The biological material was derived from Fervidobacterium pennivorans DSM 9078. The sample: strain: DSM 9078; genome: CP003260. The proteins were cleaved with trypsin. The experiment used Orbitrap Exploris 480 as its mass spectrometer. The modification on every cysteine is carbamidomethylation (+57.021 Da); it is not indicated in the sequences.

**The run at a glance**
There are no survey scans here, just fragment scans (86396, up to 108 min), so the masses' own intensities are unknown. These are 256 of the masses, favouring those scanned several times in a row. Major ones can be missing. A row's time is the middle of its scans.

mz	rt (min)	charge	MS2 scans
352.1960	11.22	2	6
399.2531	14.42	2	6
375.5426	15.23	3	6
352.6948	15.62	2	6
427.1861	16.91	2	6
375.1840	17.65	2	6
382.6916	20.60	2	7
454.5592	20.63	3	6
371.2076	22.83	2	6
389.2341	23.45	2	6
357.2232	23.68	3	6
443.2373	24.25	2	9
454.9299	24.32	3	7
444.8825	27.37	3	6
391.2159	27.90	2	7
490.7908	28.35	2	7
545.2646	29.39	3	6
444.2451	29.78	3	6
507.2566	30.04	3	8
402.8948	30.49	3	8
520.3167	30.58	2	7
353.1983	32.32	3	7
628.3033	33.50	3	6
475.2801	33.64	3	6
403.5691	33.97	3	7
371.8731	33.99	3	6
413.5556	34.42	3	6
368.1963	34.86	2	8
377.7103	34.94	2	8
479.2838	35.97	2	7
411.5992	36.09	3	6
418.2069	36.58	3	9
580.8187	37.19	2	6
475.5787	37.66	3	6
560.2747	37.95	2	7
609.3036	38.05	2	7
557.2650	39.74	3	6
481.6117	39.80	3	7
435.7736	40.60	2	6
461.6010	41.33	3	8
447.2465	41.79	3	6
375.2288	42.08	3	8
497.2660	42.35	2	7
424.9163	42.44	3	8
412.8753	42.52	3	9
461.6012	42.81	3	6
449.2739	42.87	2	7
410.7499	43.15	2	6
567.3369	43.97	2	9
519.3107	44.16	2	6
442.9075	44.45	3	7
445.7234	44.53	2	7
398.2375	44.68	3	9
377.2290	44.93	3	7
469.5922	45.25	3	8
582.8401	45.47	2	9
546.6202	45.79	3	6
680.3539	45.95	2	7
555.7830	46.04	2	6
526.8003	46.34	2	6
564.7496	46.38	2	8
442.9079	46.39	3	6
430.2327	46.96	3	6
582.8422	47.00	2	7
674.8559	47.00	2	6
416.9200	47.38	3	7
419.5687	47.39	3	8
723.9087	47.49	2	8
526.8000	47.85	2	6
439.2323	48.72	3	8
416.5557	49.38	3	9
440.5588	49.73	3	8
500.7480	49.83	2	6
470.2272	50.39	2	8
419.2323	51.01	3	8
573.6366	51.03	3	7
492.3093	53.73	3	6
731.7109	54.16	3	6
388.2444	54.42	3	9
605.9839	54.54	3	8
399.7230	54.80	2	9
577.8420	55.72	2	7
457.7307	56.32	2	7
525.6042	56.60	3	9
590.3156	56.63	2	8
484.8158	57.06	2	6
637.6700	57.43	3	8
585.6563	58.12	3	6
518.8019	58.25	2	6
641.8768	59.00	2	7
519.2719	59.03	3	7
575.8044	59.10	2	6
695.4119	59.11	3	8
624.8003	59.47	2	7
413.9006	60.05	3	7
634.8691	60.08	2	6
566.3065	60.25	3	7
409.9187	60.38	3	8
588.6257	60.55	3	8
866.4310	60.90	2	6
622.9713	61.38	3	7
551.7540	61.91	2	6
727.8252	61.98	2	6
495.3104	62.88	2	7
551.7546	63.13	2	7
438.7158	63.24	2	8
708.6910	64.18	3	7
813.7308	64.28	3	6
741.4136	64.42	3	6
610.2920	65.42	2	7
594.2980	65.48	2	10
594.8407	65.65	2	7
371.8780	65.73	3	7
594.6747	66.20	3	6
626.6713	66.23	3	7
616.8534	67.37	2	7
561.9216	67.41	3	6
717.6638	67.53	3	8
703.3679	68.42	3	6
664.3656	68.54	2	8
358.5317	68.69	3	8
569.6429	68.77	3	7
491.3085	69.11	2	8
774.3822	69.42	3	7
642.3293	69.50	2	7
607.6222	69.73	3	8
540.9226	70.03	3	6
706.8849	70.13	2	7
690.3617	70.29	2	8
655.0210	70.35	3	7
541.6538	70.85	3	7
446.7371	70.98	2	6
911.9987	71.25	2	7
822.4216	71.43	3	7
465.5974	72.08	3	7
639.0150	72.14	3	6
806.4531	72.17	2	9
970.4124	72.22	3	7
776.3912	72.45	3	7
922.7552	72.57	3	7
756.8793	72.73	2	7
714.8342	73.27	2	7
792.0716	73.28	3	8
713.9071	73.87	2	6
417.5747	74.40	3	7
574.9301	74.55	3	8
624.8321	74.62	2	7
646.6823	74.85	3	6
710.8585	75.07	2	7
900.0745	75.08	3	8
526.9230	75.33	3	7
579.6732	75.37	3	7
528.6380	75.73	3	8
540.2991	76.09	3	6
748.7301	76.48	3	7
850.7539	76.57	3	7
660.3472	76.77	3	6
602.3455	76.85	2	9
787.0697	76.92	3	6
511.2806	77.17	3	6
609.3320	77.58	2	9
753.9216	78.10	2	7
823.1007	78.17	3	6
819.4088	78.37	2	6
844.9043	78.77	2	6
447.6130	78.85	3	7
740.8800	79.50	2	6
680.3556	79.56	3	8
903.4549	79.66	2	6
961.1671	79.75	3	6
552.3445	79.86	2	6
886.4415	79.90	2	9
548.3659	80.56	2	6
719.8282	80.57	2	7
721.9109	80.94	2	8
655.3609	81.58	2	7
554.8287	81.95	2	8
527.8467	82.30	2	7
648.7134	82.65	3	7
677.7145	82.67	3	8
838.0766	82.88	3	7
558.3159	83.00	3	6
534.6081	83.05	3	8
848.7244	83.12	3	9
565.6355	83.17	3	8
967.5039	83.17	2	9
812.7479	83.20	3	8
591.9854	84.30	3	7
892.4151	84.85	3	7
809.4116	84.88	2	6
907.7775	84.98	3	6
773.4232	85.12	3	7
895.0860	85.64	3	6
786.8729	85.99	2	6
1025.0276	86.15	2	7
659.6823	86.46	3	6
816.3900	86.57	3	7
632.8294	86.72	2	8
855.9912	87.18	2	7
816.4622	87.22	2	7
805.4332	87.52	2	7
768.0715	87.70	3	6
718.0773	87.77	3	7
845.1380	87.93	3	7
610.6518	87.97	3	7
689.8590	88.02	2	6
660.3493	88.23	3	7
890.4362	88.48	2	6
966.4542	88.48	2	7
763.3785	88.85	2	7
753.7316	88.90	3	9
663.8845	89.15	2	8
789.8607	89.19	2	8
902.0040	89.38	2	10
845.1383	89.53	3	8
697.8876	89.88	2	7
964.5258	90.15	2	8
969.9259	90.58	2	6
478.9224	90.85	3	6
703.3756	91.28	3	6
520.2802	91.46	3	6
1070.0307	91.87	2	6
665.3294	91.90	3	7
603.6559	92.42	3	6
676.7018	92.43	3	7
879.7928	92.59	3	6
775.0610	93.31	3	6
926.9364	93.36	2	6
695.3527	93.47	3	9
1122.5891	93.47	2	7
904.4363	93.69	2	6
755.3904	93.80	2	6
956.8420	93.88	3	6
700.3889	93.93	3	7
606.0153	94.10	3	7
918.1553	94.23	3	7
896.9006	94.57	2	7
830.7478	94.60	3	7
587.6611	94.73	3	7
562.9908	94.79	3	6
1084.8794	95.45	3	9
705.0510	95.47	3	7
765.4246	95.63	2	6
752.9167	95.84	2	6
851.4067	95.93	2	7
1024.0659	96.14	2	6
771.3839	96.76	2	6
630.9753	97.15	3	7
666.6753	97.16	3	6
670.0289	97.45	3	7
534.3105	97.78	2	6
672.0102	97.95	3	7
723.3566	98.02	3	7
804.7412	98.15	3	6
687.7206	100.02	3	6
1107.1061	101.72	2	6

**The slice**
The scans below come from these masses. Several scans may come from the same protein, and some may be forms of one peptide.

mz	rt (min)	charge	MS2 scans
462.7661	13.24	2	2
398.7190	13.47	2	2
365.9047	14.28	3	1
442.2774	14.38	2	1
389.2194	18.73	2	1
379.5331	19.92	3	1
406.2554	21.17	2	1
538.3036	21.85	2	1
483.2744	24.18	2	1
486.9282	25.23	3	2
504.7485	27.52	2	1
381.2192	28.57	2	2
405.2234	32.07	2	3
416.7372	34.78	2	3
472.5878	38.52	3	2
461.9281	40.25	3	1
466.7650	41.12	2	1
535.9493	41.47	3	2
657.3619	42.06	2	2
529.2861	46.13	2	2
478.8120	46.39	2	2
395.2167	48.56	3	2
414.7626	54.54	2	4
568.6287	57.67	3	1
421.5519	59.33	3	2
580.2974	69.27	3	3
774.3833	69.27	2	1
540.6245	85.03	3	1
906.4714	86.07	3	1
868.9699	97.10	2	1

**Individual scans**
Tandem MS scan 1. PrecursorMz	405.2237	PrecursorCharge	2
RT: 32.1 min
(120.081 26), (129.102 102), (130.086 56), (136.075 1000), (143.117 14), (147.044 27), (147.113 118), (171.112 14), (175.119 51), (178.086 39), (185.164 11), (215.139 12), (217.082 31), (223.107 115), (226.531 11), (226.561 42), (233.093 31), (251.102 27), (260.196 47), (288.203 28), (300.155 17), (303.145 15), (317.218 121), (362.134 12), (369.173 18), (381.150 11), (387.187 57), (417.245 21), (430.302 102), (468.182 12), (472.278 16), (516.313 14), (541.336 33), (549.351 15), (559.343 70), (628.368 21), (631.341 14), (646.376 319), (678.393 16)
Peaks accounted for: 147.113 -> y1, 260.196 -> y2, 317.218 -> y3, 430.302 -> y4, 559.343 -> y5, 646.376 -> y6, 251.102 -> b2, 129.102 -> y1-H2O, 130.086 -> y1-NH3, 541.336 -> y5-H2O, 628.368 -> y6-H2O, 233.093 -> b2-H2O, 362.134 -> b3-H2O, 223.107 -> a2, 143.117 -> int(IG-CO), 171.112 -> int(IG), 217.082 -> int(SE), 300.155 -> int(EIG), 387.187 -> int(SEIG), 136.075 -> Y immonium
Interpretation: YSEIGLK 95%

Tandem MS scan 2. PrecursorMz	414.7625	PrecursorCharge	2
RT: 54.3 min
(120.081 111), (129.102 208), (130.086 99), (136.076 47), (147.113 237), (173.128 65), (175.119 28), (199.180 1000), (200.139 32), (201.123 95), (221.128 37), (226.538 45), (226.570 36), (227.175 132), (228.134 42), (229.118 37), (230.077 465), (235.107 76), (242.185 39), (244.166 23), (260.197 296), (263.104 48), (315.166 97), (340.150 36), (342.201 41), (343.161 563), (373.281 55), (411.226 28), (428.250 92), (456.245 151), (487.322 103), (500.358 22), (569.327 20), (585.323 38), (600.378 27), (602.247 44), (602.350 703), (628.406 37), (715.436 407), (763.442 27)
Peaks accounted for: 147.113 -> y1, 260.197 -> y2, 373.281 -> y3, 487.322 -> y4, 244.166 -> y4(2+), 602.350 -> y5, 715.436 -> y6, 227.175 -> b2, 342.201 -> b3, 456.245 -> b4, 569.327 -> b5, 129.102 -> y1-H2O, 130.086 -> y1-NH3, 242.185 -> y2-H2O, 585.323 -> y5-NH3, 199.180 -> a2, 428.250 -> a4, 200.139 -> int(NI-CO), 201.123 -> int(ID-CO), 228.134 -> int(NI), 229.118 -> int(ID), 230.077 -> int(DN), 343.161 -> int(IDN)
Interpretation: LIDNILK 99%

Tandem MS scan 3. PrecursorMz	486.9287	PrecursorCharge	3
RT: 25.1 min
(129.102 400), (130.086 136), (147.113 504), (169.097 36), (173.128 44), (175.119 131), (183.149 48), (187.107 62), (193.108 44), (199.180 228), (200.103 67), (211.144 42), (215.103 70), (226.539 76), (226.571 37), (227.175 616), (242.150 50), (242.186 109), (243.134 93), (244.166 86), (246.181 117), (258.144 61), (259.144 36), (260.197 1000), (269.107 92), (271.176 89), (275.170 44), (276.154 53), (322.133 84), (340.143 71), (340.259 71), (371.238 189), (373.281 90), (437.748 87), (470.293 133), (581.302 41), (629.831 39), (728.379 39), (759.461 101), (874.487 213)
Peaks accounted for: 147.113 -> y1, 276.154 -> y2, 581.302 -> y10(2+), 629.831 -> y11(2+), 129.102 -> y1-H2O, 130.086 -> y1-NH3, 258.144 -> y2-H2O, 173.128 -> a2
Interpretation: LSPPLTTEKSEEK 75%; or anything else 25%

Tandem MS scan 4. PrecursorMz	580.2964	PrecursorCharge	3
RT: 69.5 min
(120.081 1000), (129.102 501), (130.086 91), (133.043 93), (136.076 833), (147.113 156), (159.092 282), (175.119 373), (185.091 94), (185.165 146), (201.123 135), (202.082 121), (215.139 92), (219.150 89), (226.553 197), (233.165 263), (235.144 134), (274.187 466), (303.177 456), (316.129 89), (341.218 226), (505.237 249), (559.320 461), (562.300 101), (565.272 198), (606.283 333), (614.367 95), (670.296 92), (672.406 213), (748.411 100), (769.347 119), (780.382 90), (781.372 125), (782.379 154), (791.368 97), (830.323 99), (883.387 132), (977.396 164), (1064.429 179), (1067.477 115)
Peaks accounted for: 175.119 -> y1, 274.187 -> y2, 559.320 -> y5, 672.406 -> y6, 565.272 -> b5, 791.368 -> b7, 1067.477 -> b9, 120.081 -> F immonium
Interpretation: VDVHNPEFEIGIDVR 90%

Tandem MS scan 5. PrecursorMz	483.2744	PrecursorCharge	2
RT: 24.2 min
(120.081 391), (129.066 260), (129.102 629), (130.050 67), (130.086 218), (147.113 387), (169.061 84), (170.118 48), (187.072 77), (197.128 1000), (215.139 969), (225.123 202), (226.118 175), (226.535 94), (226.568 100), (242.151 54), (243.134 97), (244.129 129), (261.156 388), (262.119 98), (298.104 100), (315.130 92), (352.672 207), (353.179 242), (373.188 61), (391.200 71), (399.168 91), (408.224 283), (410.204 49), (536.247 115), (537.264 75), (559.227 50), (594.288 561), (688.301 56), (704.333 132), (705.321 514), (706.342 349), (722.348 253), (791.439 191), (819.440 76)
Peaks accounted for: 147.113 -> y1, 536.247 -> b4, 706.342 -> b6, 819.440 -> b7, 129.102 -> y1-H2O, 130.086 -> y1-NH3, 791.439 -> y7-H2O
Interpretation: RYSEIGLK 55%; or anything else 45%

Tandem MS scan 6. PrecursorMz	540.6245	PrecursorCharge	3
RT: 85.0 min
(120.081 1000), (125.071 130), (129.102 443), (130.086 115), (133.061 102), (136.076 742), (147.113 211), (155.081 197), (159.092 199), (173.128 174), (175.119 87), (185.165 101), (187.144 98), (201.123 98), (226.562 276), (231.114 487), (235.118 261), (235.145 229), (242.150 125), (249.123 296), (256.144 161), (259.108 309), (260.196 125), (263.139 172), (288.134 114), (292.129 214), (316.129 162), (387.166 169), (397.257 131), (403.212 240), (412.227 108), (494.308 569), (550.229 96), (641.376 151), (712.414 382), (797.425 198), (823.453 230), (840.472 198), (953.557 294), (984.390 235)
Peaks accounted for: 147.113 -> y1, 260.196 -> y2, 397.257 -> y3, 494.308 -> y4, 641.376 -> y5, 712.414 -> y6, 840.472 -> y7, 953.557 -> y8, 129.102 -> y1-H2O, 130.086 -> y1-NH3, 823.453 -> y7-NH3, 412.227 -> y7-NH3(2+), 259.108 -> b2-H2O, 316.129 -> b3-H2O, 387.166 -> b4-H2O, 550.229 -> b5-H2O, 249.123 -> a2, 235.118 -> int(PH), 235.145 -> int(YV-CO), 242.150 -> int(LQ), 263.139 -> int(YV), 292.129 -> int(GAY), 120.081 -> F immonium, 136.076 -> Y immonium
Interpretation: EFGAYVLQAFPHLK 99%

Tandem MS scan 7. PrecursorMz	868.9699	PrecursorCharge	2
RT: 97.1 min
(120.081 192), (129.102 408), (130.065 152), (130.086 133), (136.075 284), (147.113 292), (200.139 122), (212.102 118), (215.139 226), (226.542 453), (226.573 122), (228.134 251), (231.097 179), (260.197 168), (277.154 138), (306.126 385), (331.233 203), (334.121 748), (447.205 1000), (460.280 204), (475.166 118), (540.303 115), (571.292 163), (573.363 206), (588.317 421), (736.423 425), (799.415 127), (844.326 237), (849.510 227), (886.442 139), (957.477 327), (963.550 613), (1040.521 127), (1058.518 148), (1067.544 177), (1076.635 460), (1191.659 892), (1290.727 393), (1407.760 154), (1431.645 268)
Peaks accounted for: 147.113 -> y1, 260.197 -> y2, 1191.659 -> y10, 1290.727 -> y11, 334.121 -> b2, 447.205 -> b3, 129.102 -> y1-H2O, 130.086 -> y1-NH3, 306.126 -> a2, 540.303 -> int(PLTEV), 136.075 -> Y immonium
Interpretation: M[+15.9949]WIVPLTEVQTYIK 90%

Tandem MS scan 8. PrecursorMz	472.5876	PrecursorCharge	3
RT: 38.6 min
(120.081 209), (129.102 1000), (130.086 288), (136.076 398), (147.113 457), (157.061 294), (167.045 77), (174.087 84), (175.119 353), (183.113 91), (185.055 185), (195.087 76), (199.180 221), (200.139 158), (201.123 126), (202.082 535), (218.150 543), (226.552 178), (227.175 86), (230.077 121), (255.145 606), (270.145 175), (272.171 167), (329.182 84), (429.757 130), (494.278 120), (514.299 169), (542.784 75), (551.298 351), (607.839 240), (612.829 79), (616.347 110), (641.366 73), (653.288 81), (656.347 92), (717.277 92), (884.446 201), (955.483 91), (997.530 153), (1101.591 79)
Peaks accounted for: 147.113 -> y1, 218.150 -> y2, 429.757 -> y7(2+), 494.278 -> y8(2+), 1101.591 -> y9, 551.298 -> y9(2+), 607.839 -> y10(2+), 202.082 -> b2, 129.102 -> y1-H2O, 130.086 -> y1-NH3, 200.139 -> y2-H2O, 201.123 -> y2-NH3, 329.182 -> y3-H2O, 542.784 -> y9-NH3(2+), 656.347 -> y11-NH3(2+), 185.055 -> b2-NH3, 174.087 -> a2
Interpretation: SNINELREIEAK 99%

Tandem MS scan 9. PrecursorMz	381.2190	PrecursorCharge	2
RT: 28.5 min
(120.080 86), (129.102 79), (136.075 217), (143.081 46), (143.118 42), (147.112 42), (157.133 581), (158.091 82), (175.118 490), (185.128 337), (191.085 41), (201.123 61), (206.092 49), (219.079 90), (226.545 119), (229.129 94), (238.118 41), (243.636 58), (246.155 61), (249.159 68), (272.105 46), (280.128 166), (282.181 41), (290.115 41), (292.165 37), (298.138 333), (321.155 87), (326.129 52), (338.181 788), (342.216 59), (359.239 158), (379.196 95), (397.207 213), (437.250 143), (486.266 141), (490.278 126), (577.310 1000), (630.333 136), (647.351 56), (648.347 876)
Peaks accounted for: 175.118 -> y1, 246.155 -> y2, 359.239 -> y3, 490.278 -> y4, 577.310 -> y5, 648.347 -> y6, 185.128 -> b2, 158.091 -> y1-NH3, 229.129 -> y2-NH3, 342.216 -> y3-NH3, 630.333 -> y6-H2O, 157.133 -> a2, 191.085 -> int(SM-CO), 219.079 -> int(SM), 272.105 -> int(ASM-H2O), 290.115 -> int(ASM)
Interpretation: IASMIAR 99%

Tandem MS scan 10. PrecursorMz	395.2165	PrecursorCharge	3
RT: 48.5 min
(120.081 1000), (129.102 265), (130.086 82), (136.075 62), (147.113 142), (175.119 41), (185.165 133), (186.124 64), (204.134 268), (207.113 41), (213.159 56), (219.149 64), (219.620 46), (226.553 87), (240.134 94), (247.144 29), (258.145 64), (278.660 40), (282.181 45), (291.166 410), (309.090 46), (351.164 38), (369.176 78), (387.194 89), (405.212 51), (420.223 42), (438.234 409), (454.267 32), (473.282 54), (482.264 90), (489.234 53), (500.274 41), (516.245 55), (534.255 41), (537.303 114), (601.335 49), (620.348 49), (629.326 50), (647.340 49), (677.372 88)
Peaks accounted for: 147.113 -> y1, 204.134 -> y2, 291.166 -> y3, 438.234 -> y4, 219.620 -> y4(2+), 537.303 -> y5, 258.145 -> b2, 500.274 -> b4, 647.340 -> b5, 129.102 -> y1-H2O, 130.086 -> y1-NH3, 186.124 -> y2-H2O, 420.223 -> y4-H2O, 240.134 -> b2-H2O, 369.176 -> b3-H2O, 482.264 -> b4-H2O, 629.326 -> b5-H2O, 219.149 -> int(FV-CO), 247.144 -> int(FV), 120.081 -> F immonium
Interpretation: EKEIFVFSGK 99%

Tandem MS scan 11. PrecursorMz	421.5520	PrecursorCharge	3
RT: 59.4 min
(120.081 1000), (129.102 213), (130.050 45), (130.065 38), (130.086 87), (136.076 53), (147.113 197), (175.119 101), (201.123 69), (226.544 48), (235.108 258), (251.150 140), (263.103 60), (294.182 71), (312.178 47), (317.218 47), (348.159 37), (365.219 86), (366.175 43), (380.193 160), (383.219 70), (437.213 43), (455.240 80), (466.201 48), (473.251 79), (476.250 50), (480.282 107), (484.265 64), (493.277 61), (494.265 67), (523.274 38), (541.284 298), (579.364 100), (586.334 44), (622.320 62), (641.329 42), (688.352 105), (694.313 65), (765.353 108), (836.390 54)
Peaks accounted for: 147.113 -> y1, 294.182 -> y2, 365.219 -> y3, 494.265 -> y4, 641.329 -> y5, 251.150 -> b2, 380.193 -> b3, 493.277 -> b4, 622.320 -> b5, 129.102 -> y1-H2O, 130.086 -> y1-NH3, 476.250 -> y4-H2O, 120.081 -> F immonium
Interpretation: LHELEFEAFK 99%

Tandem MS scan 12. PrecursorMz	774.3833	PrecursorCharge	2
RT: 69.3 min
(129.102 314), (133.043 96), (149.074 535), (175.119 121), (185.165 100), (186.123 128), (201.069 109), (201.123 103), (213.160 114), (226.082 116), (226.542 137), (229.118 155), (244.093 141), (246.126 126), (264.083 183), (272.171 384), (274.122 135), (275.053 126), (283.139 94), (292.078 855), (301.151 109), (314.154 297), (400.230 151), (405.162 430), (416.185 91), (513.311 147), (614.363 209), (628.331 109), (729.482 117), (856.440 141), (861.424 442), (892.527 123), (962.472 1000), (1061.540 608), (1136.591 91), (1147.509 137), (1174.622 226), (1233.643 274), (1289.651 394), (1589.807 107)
Peaks accounted for: 175.119 -> y1, 892.527 -> y7, 1136.591 -> y9, 1233.643 -> y10, 244.093 -> b2, 226.082 -> b2-H2O
Interpretation: ENAPDEYSLILQR 65%; or anything else 35%

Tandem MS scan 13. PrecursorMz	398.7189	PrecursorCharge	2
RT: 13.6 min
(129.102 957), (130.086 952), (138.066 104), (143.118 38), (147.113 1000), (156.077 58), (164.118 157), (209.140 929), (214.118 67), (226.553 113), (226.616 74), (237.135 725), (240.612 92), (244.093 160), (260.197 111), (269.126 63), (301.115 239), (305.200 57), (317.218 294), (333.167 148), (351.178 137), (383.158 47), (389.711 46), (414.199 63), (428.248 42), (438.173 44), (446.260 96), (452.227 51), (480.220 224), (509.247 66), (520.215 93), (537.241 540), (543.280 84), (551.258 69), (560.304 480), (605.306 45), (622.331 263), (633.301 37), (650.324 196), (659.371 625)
Peaks accounted for: 147.113 -> y1, 260.197 -> y2, 317.218 -> y3, 446.260 -> y4, 560.304 -> y5, 659.371 -> y6, 237.135 -> b2, 351.178 -> b3, 480.220 -> b4, 240.612 -> b4(2+), 537.241 -> b5, 269.126 -> b5(2+), 650.324 -> b6, 129.102 -> y1-H2O, 130.086 -> y1-NH3, 428.248 -> y4-H2O, 543.280 -> y5-NH3, 333.167 -> b3-H2O, 520.215 -> b5-NH3, 633.301 -> b6-NH3, 209.140 -> a2, 452.227 -> a4, 509.247 -> a5, 622.331 -> a6, 389.711 -> precursor-H2O(2+), 214.118 -> int(VN), 244.093 -> int(NE), 301.115 -> int(NEG), 414.199 -> int(NEGL)
Interpretation: HVNEGLK 99%

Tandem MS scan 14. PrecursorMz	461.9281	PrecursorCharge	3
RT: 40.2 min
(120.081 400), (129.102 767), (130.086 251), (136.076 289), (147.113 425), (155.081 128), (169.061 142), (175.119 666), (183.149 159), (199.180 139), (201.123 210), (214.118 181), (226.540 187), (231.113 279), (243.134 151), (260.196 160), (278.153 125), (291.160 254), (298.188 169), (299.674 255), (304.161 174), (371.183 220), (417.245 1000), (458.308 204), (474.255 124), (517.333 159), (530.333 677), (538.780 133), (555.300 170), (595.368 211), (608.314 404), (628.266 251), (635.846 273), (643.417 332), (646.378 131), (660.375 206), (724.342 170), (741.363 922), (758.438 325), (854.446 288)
Peaks accounted for: 175.119 -> y1, 304.161 -> y2, 417.245 -> y3, 530.333 -> y4, 643.417 -> y5, 758.438 -> y6, 635.846 -> y11(2+), 555.300 -> b5, 278.153 -> b5(2+), 741.363 -> b7, 371.183 -> b7(2+), 854.446 -> b8, 724.342 -> b7-NH3, 243.134 -> int(LE)
Interpretation: IGRNNADLILER 99%

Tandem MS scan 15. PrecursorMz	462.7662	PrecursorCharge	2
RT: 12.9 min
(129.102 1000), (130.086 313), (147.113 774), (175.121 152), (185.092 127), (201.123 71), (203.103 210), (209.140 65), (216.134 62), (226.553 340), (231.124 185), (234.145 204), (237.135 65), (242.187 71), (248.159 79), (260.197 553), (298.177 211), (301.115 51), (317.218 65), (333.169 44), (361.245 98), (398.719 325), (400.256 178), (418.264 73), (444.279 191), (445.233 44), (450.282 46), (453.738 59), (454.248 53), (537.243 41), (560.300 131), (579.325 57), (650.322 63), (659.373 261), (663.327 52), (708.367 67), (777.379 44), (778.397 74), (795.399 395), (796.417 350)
Against scan 13, this peptide measures about 128.09 Da heavier. The peaks in common include scan 13's y1, y2, y3, y5 and y6. Moved by the same mass, divided by the ion's charge: that scan's b5(2+) to 333.169 (b6(2+) here).
Peaks accounted for: 147.113 -> y1, 260.197 -> y2, 317.218 -> y3, 560.300 -> y5, 659.373 -> y6, 398.719 -> y7(2+), 333.169 -> b6(2+), 129.102 -> y1-H2O, 130.086 -> y1-NH3, 242.187 -> y2-H2O, 454.248 -> precursor-NH3(2+), 301.115 -> int(NEG)
Interpretation: KHVNEGLK 99%

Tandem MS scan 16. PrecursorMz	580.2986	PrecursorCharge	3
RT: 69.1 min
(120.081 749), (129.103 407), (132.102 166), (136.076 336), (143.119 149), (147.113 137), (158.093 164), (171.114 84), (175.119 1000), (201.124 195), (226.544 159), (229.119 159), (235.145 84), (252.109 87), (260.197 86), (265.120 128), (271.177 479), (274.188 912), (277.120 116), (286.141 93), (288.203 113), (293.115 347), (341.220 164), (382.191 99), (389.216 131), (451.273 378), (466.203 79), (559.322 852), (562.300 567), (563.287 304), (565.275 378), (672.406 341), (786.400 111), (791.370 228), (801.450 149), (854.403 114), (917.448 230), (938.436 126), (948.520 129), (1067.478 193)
Same precursor as scan 4 and at about the same time. The peaks in common include scan 4's b5, b7, b9, y1, y2, y5 and y6.
Peaks accounted for: 175.119 -> y1, 274.188 -> y2, 389.216 -> y3, 559.322 -> y5, 672.406 -> y6, 801.450 -> y7, 948.520 -> y8, 565.275 -> b5, 791.370 -> b7, 938.436 -> b8, 1067.478 -> b9, 158.093 -> y1-NH3, 143.119 -> int(IG-CO), 171.114 -> int(IG), 201.124 -> int(ID-CO), 229.119 -> int(ID), 252.109 -> int(HN), 277.120 -> int(EF), 286.141 -> int(GID), 466.203 -> int(DVHN), 120.081 -> F immonium
Interpretation: VDVHNPEFEIGIDVR 99%

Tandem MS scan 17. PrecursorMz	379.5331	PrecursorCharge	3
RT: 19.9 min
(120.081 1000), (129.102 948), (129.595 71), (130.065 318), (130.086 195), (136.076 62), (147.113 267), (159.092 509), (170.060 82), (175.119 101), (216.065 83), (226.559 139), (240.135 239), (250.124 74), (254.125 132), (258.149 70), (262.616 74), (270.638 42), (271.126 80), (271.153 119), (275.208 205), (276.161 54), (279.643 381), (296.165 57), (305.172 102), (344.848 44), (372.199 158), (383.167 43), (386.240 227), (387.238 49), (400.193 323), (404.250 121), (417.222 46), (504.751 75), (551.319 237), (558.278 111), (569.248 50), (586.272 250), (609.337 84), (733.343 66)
Peaks accounted for: 147.113 -> y1, 275.208 -> y2, 404.250 -> y3, 551.319 -> y4, 276.161 -> y4(2+), 271.153 -> b2, 400.193 -> b3, 586.272 -> b4, 733.343 -> b5, 129.102 -> y1-H2O, 130.086 -> y1-NH3, 129.595 -> y2-NH3(2+), 386.240 -> y3-H2O, 254.125 -> b2-NH3, 383.167 -> b3-NH3, 569.248 -> b4-NH3, 372.199 -> a3, 558.278 -> a4, 120.081 -> F immonium, 159.092 -> W immonium
Interpretation: NREWFEKK 99%

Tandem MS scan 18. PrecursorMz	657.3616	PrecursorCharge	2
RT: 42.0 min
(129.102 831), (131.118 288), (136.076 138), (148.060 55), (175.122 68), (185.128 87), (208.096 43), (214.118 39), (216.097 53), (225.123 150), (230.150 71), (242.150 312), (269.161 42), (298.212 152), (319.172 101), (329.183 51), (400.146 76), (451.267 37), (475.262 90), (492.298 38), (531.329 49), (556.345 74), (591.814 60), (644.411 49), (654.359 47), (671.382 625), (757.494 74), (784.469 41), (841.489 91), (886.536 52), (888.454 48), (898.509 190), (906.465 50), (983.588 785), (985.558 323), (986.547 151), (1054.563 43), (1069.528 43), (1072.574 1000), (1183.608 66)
Peaks accounted for: 319.172 -> y3, 475.262 -> y5, 671.382 -> y7, 784.469 -> y8, 841.489 -> y9, 898.509 -> y10, 1072.574 -> y12, 242.150 -> b2, 329.183 -> b3, 654.359 -> y7-NH3, 1054.563 -> y12-H2O, 1183.608 -> y13-NH3, 591.814 -> y13-H2O(2+), 225.123 -> b2-NH3, 216.097 -> int(QS)
Interpretation: IQSSGGLPVGVSGR 99%
Apparently also in the isolation window: TTKPELIATAIR, charge 2, m/z 657.39; its peaks: 531.329 -> y5, 644.411 -> y6, 757.494 -> y7, 886.536 -> y8, 983.588 -> y9

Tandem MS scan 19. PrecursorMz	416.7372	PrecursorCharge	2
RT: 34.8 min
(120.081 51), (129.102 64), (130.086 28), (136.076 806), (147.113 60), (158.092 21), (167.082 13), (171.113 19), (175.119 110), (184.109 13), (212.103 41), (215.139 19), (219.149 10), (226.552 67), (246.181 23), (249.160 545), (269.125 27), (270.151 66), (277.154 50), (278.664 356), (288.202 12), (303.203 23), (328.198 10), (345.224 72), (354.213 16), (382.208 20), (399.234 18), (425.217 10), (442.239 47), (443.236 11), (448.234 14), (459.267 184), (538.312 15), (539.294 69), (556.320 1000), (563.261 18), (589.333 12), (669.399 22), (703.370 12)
Peaks accounted for: 175.119 -> y1, 288.202 -> y2, 345.224 -> y3, 459.267 -> y4, 556.320 -> y5, 278.664 -> y5(2+), 669.399 -> y6, 277.154 -> b2, 158.092 -> y1-NH3, 328.198 -> y3-NH3, 442.239 -> y4-NH3, 539.294 -> y5-NH3, 270.151 -> y5-NH3(2+), 249.160 -> a2, 171.113 -> int(GL), 184.109 -> int(PN-CO), 212.103 -> int(PN), 269.125 -> int(PNG), 382.208 -> int(LPNG), 136.076 -> Y immonium
Interpretation: YLPNGLR 99%

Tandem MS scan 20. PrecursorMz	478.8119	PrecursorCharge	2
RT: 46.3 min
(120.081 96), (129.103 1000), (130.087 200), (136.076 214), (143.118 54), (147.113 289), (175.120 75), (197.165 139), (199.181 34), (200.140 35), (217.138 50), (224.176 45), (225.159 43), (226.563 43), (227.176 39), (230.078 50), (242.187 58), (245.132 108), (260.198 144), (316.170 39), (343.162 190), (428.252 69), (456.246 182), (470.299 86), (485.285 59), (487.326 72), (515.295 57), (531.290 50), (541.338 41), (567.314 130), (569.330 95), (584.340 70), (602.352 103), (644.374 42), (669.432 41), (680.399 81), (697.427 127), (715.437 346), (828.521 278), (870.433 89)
Against scan 2, the neutral mass is about 128.10 Da heavier. Shared peaks include scan 2's y1, y2, y4, y5 and y6. Shifted by that mass: scan 2's b3 to 470.299 (b4 here), b4 to 584.340 (b5 here), b5 to 697.427 (b6 here).
Peaks accounted for: 147.113 -> y1, 260.198 -> y2, 487.326 -> y4, 602.352 -> y5, 715.437 -> y6, 828.521 -> y7, 242.187 -> b2, 470.299 -> b4, 584.340 -> b5, 697.427 -> b6, 129.103 -> y1-H2O, 130.087 -> y1-NH3, 224.176 -> b2-H2O, 225.159 -> b2-NH3, 567.314 -> b5-NH3, 680.399 -> b6-NH3, 669.432 -> a6, 199.181 -> int(LI-CO), 227.176 -> int(LI), 230.078 -> int(DN), 343.162 -> int(IDN), 456.246 -> int(LIDN)
Interpretation: KLIDNILK 99%

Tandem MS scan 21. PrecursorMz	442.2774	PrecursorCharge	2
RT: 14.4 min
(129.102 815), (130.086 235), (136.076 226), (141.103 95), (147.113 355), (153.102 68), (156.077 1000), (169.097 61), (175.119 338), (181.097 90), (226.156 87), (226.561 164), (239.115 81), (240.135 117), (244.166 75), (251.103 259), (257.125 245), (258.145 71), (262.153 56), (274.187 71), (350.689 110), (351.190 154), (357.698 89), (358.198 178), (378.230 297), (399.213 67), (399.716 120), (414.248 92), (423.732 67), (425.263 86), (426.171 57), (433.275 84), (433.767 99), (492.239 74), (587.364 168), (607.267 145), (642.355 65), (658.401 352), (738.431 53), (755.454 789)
Peaks accounted for: 175.119 -> y1, 587.364 -> y5, 658.401 -> y6, 755.454 -> y7, 378.230 -> y7(2+), 226.156 -> b2, 738.431 -> y7-NH3, 433.275 -> precursor-H2O(2+), 433.767 -> precursor-NH3(2+), 240.135 -> int(PAA)
Interpretation: KPAAVNKR 98%

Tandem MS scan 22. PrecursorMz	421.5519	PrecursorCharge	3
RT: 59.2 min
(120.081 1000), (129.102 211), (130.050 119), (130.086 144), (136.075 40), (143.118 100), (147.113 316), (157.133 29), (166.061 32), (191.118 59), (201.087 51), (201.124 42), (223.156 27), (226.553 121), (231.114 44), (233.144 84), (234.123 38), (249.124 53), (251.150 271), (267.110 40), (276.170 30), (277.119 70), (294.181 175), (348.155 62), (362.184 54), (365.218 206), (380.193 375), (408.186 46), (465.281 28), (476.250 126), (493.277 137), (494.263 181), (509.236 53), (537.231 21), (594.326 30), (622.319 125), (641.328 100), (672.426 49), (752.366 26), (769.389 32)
The same precursor as scan 11 and at about the same time. Recurring here: scan 11's b3, b4, b5, y1, y2, y3, y4 and y5.
Peaks accounted for: 147.113 -> y1, 294.181 -> y2, 365.218 -> y3, 494.263 -> y4, 641.328 -> y5, 251.150 -> b2, 380.193 -> b3, 493.277 -> b4, 622.319 -> b5, 769.389 -> b6, 129.102 -> y1-H2O, 130.086 -> y1-NH3, 276.170 -> y2-H2O, 476.250 -> y4-H2O, 752.366 -> y6-H2O, 362.184 -> b3-H2O, 223.156 -> a2, 465.281 -> a4, 594.326 -> a5, 201.087 -> int(EA), 249.124 -> int(EF-CO), 267.110 -> int(HE), 277.119 -> int(EF), 348.155 -> int(FEA), 509.236 -> int(HELE), 120.081 -> F immonium
Interpretation: LHELEFEAFK 99%

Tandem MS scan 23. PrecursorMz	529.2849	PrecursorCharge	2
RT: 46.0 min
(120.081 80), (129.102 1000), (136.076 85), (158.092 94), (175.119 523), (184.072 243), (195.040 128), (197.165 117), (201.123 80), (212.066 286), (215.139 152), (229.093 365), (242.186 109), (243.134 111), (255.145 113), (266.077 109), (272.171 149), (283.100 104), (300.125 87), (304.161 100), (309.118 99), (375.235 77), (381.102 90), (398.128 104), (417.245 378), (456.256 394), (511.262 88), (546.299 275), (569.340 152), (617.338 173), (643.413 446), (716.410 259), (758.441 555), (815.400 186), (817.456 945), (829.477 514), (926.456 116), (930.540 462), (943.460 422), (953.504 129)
Relative to scan 14, this peptide measures about 326.21 Da lighter. Recurring here: that scan's y1, y2, y3, y5 and y6. Shifted by that mass: that scan's b5 to 229.093 (b2 here).
Peaks accounted for: 175.119 -> y1, 304.161 -> y2, 417.245 -> y3, 643.413 -> y5, 758.441 -> y6, 829.477 -> y7, 229.093 -> b2, 158.092 -> y1-NH3, 212.066 -> b2-NH3, 283.100 -> b3-NH3, 398.128 -> b4-NH3
Interpretation: NNADLILER 99%
Apparently also in the isolation window: KLTFLPSPR, charge 2, m/z 529.82; its peaks: 242.186 -> b2, 272.171 -> y2, 456.256 -> y4, 569.340 -> y5, 716.410 -> y6, 817.456 -> y7, 930.540 -> y8

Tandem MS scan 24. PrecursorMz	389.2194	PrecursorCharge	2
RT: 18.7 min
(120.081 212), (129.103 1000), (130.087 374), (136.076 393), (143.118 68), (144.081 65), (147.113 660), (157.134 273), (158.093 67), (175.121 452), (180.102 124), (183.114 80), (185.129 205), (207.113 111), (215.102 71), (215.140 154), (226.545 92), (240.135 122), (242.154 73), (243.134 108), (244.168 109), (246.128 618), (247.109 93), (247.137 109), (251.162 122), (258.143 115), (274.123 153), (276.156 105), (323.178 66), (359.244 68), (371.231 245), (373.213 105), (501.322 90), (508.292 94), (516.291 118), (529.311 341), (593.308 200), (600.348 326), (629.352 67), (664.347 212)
Compared with scan 9, the neutral mass is about 16.00 Da heavier. Recurring here: that scan's b2, y1 and y3. Shifted by that mass: that scan's y5 to 593.308, y6 to 664.347.
Peaks accounted for: 175.121 -> y1, 359.244 -> y3, 593.308 -> y5, 664.347 -> y6, 185.129 -> b2, 158.093 -> y1-NH3, 529.311 -> y5-CH4SO, 600.348 -> y6-CH4SO, 157.134 -> a2, 244.168 -> a3
Interpretation: IASM[+15.9949]IAR 95%

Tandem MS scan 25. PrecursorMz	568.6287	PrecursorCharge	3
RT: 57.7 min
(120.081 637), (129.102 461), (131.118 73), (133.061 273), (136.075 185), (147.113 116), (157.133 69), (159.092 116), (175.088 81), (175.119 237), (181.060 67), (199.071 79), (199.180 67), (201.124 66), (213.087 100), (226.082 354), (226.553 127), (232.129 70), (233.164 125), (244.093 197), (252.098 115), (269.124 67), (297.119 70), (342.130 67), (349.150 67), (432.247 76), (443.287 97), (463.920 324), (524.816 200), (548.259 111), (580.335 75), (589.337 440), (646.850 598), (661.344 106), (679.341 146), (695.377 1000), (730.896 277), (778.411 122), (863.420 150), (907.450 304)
Peaks accounted for: 175.119 -> y1, 443.287 -> y7(2+), 524.816 -> y8(2+), 589.337 -> y9(2+), 646.850 -> y10(2+), 695.377 -> y11(2+), 463.920 -> y11(3+), 730.896 -> y12(2+), 244.093 -> b2, 580.335 -> y9-H2O(2+), 226.082 -> b2-H2O, 297.119 -> b3-H2O, 201.124 -> int(SL), 213.087 -> int(PD), 342.130 -> int(PDE), 136.075 -> Y immonium
Interpretation: ENAPDEYSLILQRR 99%

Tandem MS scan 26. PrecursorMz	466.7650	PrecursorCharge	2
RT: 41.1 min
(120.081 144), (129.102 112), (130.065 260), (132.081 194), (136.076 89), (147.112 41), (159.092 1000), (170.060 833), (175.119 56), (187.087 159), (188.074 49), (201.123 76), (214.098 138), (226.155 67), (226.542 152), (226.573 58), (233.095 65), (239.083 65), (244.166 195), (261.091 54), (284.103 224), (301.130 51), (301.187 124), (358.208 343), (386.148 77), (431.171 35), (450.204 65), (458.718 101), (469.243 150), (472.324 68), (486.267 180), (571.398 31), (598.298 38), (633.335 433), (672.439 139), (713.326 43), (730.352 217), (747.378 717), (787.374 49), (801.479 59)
Peaks accounted for: 175.119 -> y1, 472.324 -> y4, 571.398 -> y5, 672.439 -> y6, 801.479 -> y7, 261.091 -> b2, 233.095 -> a2
Interpretation: METVVVVR 90%
Apparently also in the isolation window: WNFQGGPK, charge 2, m/z 467.23; its peaks: 147.112 -> y1, 244.166 -> y2, 301.130 -> b2, 301.187 -> y3, 358.208 -> y4, 486.267 -> y5, 633.335 -> y6, 747.378 -> y7

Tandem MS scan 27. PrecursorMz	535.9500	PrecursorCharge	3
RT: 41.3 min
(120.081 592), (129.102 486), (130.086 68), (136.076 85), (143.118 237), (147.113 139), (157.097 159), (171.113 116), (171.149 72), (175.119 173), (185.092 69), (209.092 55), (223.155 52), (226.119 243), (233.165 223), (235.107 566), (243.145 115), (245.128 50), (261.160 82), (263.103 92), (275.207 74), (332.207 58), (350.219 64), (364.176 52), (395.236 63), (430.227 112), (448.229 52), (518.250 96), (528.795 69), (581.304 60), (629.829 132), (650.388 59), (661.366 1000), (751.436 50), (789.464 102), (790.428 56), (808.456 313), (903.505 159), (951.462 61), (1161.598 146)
Peaks accounted for: 147.113 -> y1, 951.462 -> y8, 1161.598 -> y10, 581.304 -> y10(2+), 629.829 -> y11(2+), 261.160 -> b2, 129.102 -> y1-H2O, 130.086 -> y1-NH3, 233.165 -> a2, 120.081 -> F immonium
Interpretation: FLSPPLTTEKSEEK 90%

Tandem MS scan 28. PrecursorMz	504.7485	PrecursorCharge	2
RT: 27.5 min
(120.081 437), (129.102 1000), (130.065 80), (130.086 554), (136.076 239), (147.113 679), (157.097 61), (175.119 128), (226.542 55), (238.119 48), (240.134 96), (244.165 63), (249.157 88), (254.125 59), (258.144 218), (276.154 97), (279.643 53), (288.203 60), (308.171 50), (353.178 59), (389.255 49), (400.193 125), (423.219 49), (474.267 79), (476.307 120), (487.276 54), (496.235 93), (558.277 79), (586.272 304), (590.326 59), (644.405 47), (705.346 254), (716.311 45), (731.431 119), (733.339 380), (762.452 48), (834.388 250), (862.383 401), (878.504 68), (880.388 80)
Compared with scan 17, the neutral mass is about 128.10 Da lighter. The peaks in common include that scan's b3, b4, b5 and y1. Moved by the same mass: scan 17's y3 to 276.154 (y2 here), y4 to 423.219 (y3 here).
Peaks accounted for: 147.113 -> y1, 276.154 -> y2, 423.219 -> y3, 400.193 -> b3, 586.272 -> b4, 733.339 -> b5, 862.383 -> b6, 129.102 -> y1-H2O, 130.086 -> y1-NH3, 258.144 -> y2-H2O, 254.125 -> b2-NH3, 716.311 -> b5-NH3, 558.277 -> a4, 705.346 -> a5, 834.388 -> a6, 496.235 -> precursor-NH3(2+), 120.081 -> F immonium
Interpretation: NREWFEK 98%

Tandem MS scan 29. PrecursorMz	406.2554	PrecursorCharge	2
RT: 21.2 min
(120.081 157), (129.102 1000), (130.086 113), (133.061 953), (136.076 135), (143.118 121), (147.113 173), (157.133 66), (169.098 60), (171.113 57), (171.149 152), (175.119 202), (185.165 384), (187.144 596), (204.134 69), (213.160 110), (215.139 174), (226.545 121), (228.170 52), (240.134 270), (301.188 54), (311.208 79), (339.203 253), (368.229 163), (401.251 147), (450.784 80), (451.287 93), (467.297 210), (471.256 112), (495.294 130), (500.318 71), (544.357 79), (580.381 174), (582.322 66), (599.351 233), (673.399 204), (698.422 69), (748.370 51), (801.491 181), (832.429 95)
Peaks accounted for: 133.061 -> y1, 471.256 -> y5, 599.351 -> y6, 698.422 -> y7, 213.160 -> b2, 580.381 -> b6, 582.322 -> y6-NH3, 185.165 -> a2, 240.134 -> int(PAA), 339.203 -> int(PAAV), 368.229 -> int(KPAA)
Interpretation: IVKPAAVN 99%

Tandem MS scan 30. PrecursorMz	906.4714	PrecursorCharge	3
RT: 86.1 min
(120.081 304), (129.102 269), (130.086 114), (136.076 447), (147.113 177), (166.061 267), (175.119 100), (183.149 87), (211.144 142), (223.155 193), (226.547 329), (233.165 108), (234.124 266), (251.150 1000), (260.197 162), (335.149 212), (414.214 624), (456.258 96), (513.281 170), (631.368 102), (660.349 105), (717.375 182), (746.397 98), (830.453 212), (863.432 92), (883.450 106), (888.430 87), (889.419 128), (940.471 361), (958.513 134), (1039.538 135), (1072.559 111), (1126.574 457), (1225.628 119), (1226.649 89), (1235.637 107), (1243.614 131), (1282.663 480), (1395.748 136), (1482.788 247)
Peaks accounted for: 147.113 -> y1, 260.197 -> y2, 631.368 -> y5, 746.397 -> y6, 883.450 -> y7, 940.471 -> y8, 1039.538 -> y9, 1126.574 -> y10, 1225.628 -> y11, 1282.663 -> y12, 1395.748 -> y13, 1482.788 -> y14, 251.150 -> b2, 414.214 -> b3, 513.281 -> b4, 660.349 -> b5, 717.375 -> b6, 830.453 -> b7, 958.513 -> b8, 1072.559 -> b9, 129.102 -> y1-H2O, 130.086 -> y1-NH3, 223.155 -> a2, 120.081 -> F immonium, 136.076 -> Y immonium
Interpretation: LHYVFGIQNYSLGVSVGHDLEELK 99%

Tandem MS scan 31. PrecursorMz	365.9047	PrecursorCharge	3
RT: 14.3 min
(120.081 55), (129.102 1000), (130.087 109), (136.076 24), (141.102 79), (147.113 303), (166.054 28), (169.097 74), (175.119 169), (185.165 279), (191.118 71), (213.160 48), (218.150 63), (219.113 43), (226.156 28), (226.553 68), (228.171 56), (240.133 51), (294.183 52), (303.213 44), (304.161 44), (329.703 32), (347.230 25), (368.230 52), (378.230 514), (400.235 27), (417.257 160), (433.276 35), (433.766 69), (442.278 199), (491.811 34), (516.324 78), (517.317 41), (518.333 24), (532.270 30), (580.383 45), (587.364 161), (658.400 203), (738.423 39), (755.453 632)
Relative to scan 21, the neutral mass is about 212.15 Da heavier. Recurring here: scan 21's y1, y5, y6, y7 and y7(2+).
Peaks accounted for: 175.119 -> y1, 303.213 -> y2, 417.257 -> y3, 516.324 -> y4, 587.364 -> y5, 294.183 -> y5(2+), 658.400 -> y6, 329.703 -> y6(2+), 755.453 -> y7, 378.230 -> y7(2+), 442.278 -> y8(2+), 491.811 -> y9(2+), 213.160 -> b2, 580.383 -> b6, 738.423 -> y7-NH3, 433.766 -> y8-NH3(2+), 185.165 -> a2, 141.102 -> int(PA-CO), 169.097 -> int(PA), 226.156 -> int(KP), 228.171 -> int(VK), 240.133 -> int(PAA), 368.230 -> int(KPAA)
Interpretation: IVKPAAVNKR 99%

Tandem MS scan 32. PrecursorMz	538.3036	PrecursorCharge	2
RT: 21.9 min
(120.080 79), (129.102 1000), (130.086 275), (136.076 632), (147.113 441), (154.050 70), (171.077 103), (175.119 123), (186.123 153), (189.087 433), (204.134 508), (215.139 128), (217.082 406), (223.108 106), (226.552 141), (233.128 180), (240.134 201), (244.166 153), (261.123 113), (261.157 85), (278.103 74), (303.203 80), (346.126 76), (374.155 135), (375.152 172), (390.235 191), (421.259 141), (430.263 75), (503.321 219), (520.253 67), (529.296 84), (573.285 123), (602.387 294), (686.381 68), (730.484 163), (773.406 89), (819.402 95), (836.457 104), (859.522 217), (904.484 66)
Peaks accounted for: 147.113 -> y1, 204.134 -> y2, 303.203 -> y3, 390.235 -> y4, 503.321 -> y5, 602.387 -> y6, 730.484 -> y7, 859.522 -> y8, 430.263 -> y8(2+), 217.082 -> b2, 346.126 -> b3, 573.285 -> b5, 686.381 -> b6, 773.406 -> b7, 129.102 -> y1-H2O, 130.086 -> y1-NH3, 186.123 -> y2-H2O, 421.259 -> y8-H2O(2+), 189.087 -> a2, 529.296 -> precursor-H2O(2+)
Interpretation: SEEKVLSVGK 99%

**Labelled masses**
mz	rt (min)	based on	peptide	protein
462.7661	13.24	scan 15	KHVNEGLK	thiI
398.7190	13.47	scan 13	HVNEGLK	thiI
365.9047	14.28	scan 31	IVKPAAVNKR	thiI
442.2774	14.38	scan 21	KPAAVNKR	thiI
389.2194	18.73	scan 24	IASM[+15.9949]IAR	thiI
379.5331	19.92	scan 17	NREWFEKK	thiI
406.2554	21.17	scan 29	IVKPAAVN	thiI
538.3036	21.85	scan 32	SEEKVLSVGK	thiI
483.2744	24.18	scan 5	RYSEIGLK (uncertain)	thiI, if the peptide is right
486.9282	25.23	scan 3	LSPPLTTEKSEEK (uncertain)	thiI, if the peptide is right
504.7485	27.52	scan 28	NREWFEK	thiI
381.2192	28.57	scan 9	IASMIAR	thiI
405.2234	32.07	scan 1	YSEIGLK	thiI
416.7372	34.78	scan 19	YLPNGLR	thiI
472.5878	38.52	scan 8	SNINELREIEAK	thiI
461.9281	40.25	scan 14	IGRNNADLILER	thiI
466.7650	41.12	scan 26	METVVVVR	thiI
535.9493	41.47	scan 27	FLSPPLTTEKSEEK	thiI
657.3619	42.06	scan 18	IQSSGGLPVGVSGR	thiI
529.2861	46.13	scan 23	NNADLILER	thiI
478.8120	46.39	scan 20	KLIDNILK	thiI
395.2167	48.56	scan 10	EKEIFVFSGK	thiI
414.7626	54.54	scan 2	LIDNILK	thiI
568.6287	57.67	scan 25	ENAPDEYSLILQRR	thiI
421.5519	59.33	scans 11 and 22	LHELEFEAFK	thiI
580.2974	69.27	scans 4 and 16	VDVHNPEFEIGIDVR	thiI
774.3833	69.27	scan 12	ENAPDEYSLILQR (uncertain)	thiI, if the peptide is right
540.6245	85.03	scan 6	EFGAYVLQAFPHLK	thiI
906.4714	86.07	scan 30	LHYVFGIQNYSLGVSVGHDLEELK	thiI
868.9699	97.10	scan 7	M[+15.9949]WIVPLTEVQTYIK	thiI

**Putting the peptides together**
- Scans 1, 2, 4, 6, 7, 8, 9, 10, 11, 13, 14, 15, 16, 17, 18, 19, 20, 21, 22, 23, 24, 25, 26, 27, 28, 29, 30, 31 and 32: 26 peptides of Probable tRNA sulfurtransferase (thiI, H9UAT2). These scans cover residues 1-15, 18-42, 50-85, 94-101, 124-176, 206-225, 230-264, 269-275, 355-366 and 370-379 of its 390 residues. Scans 3, 5 and 12 may belong here too.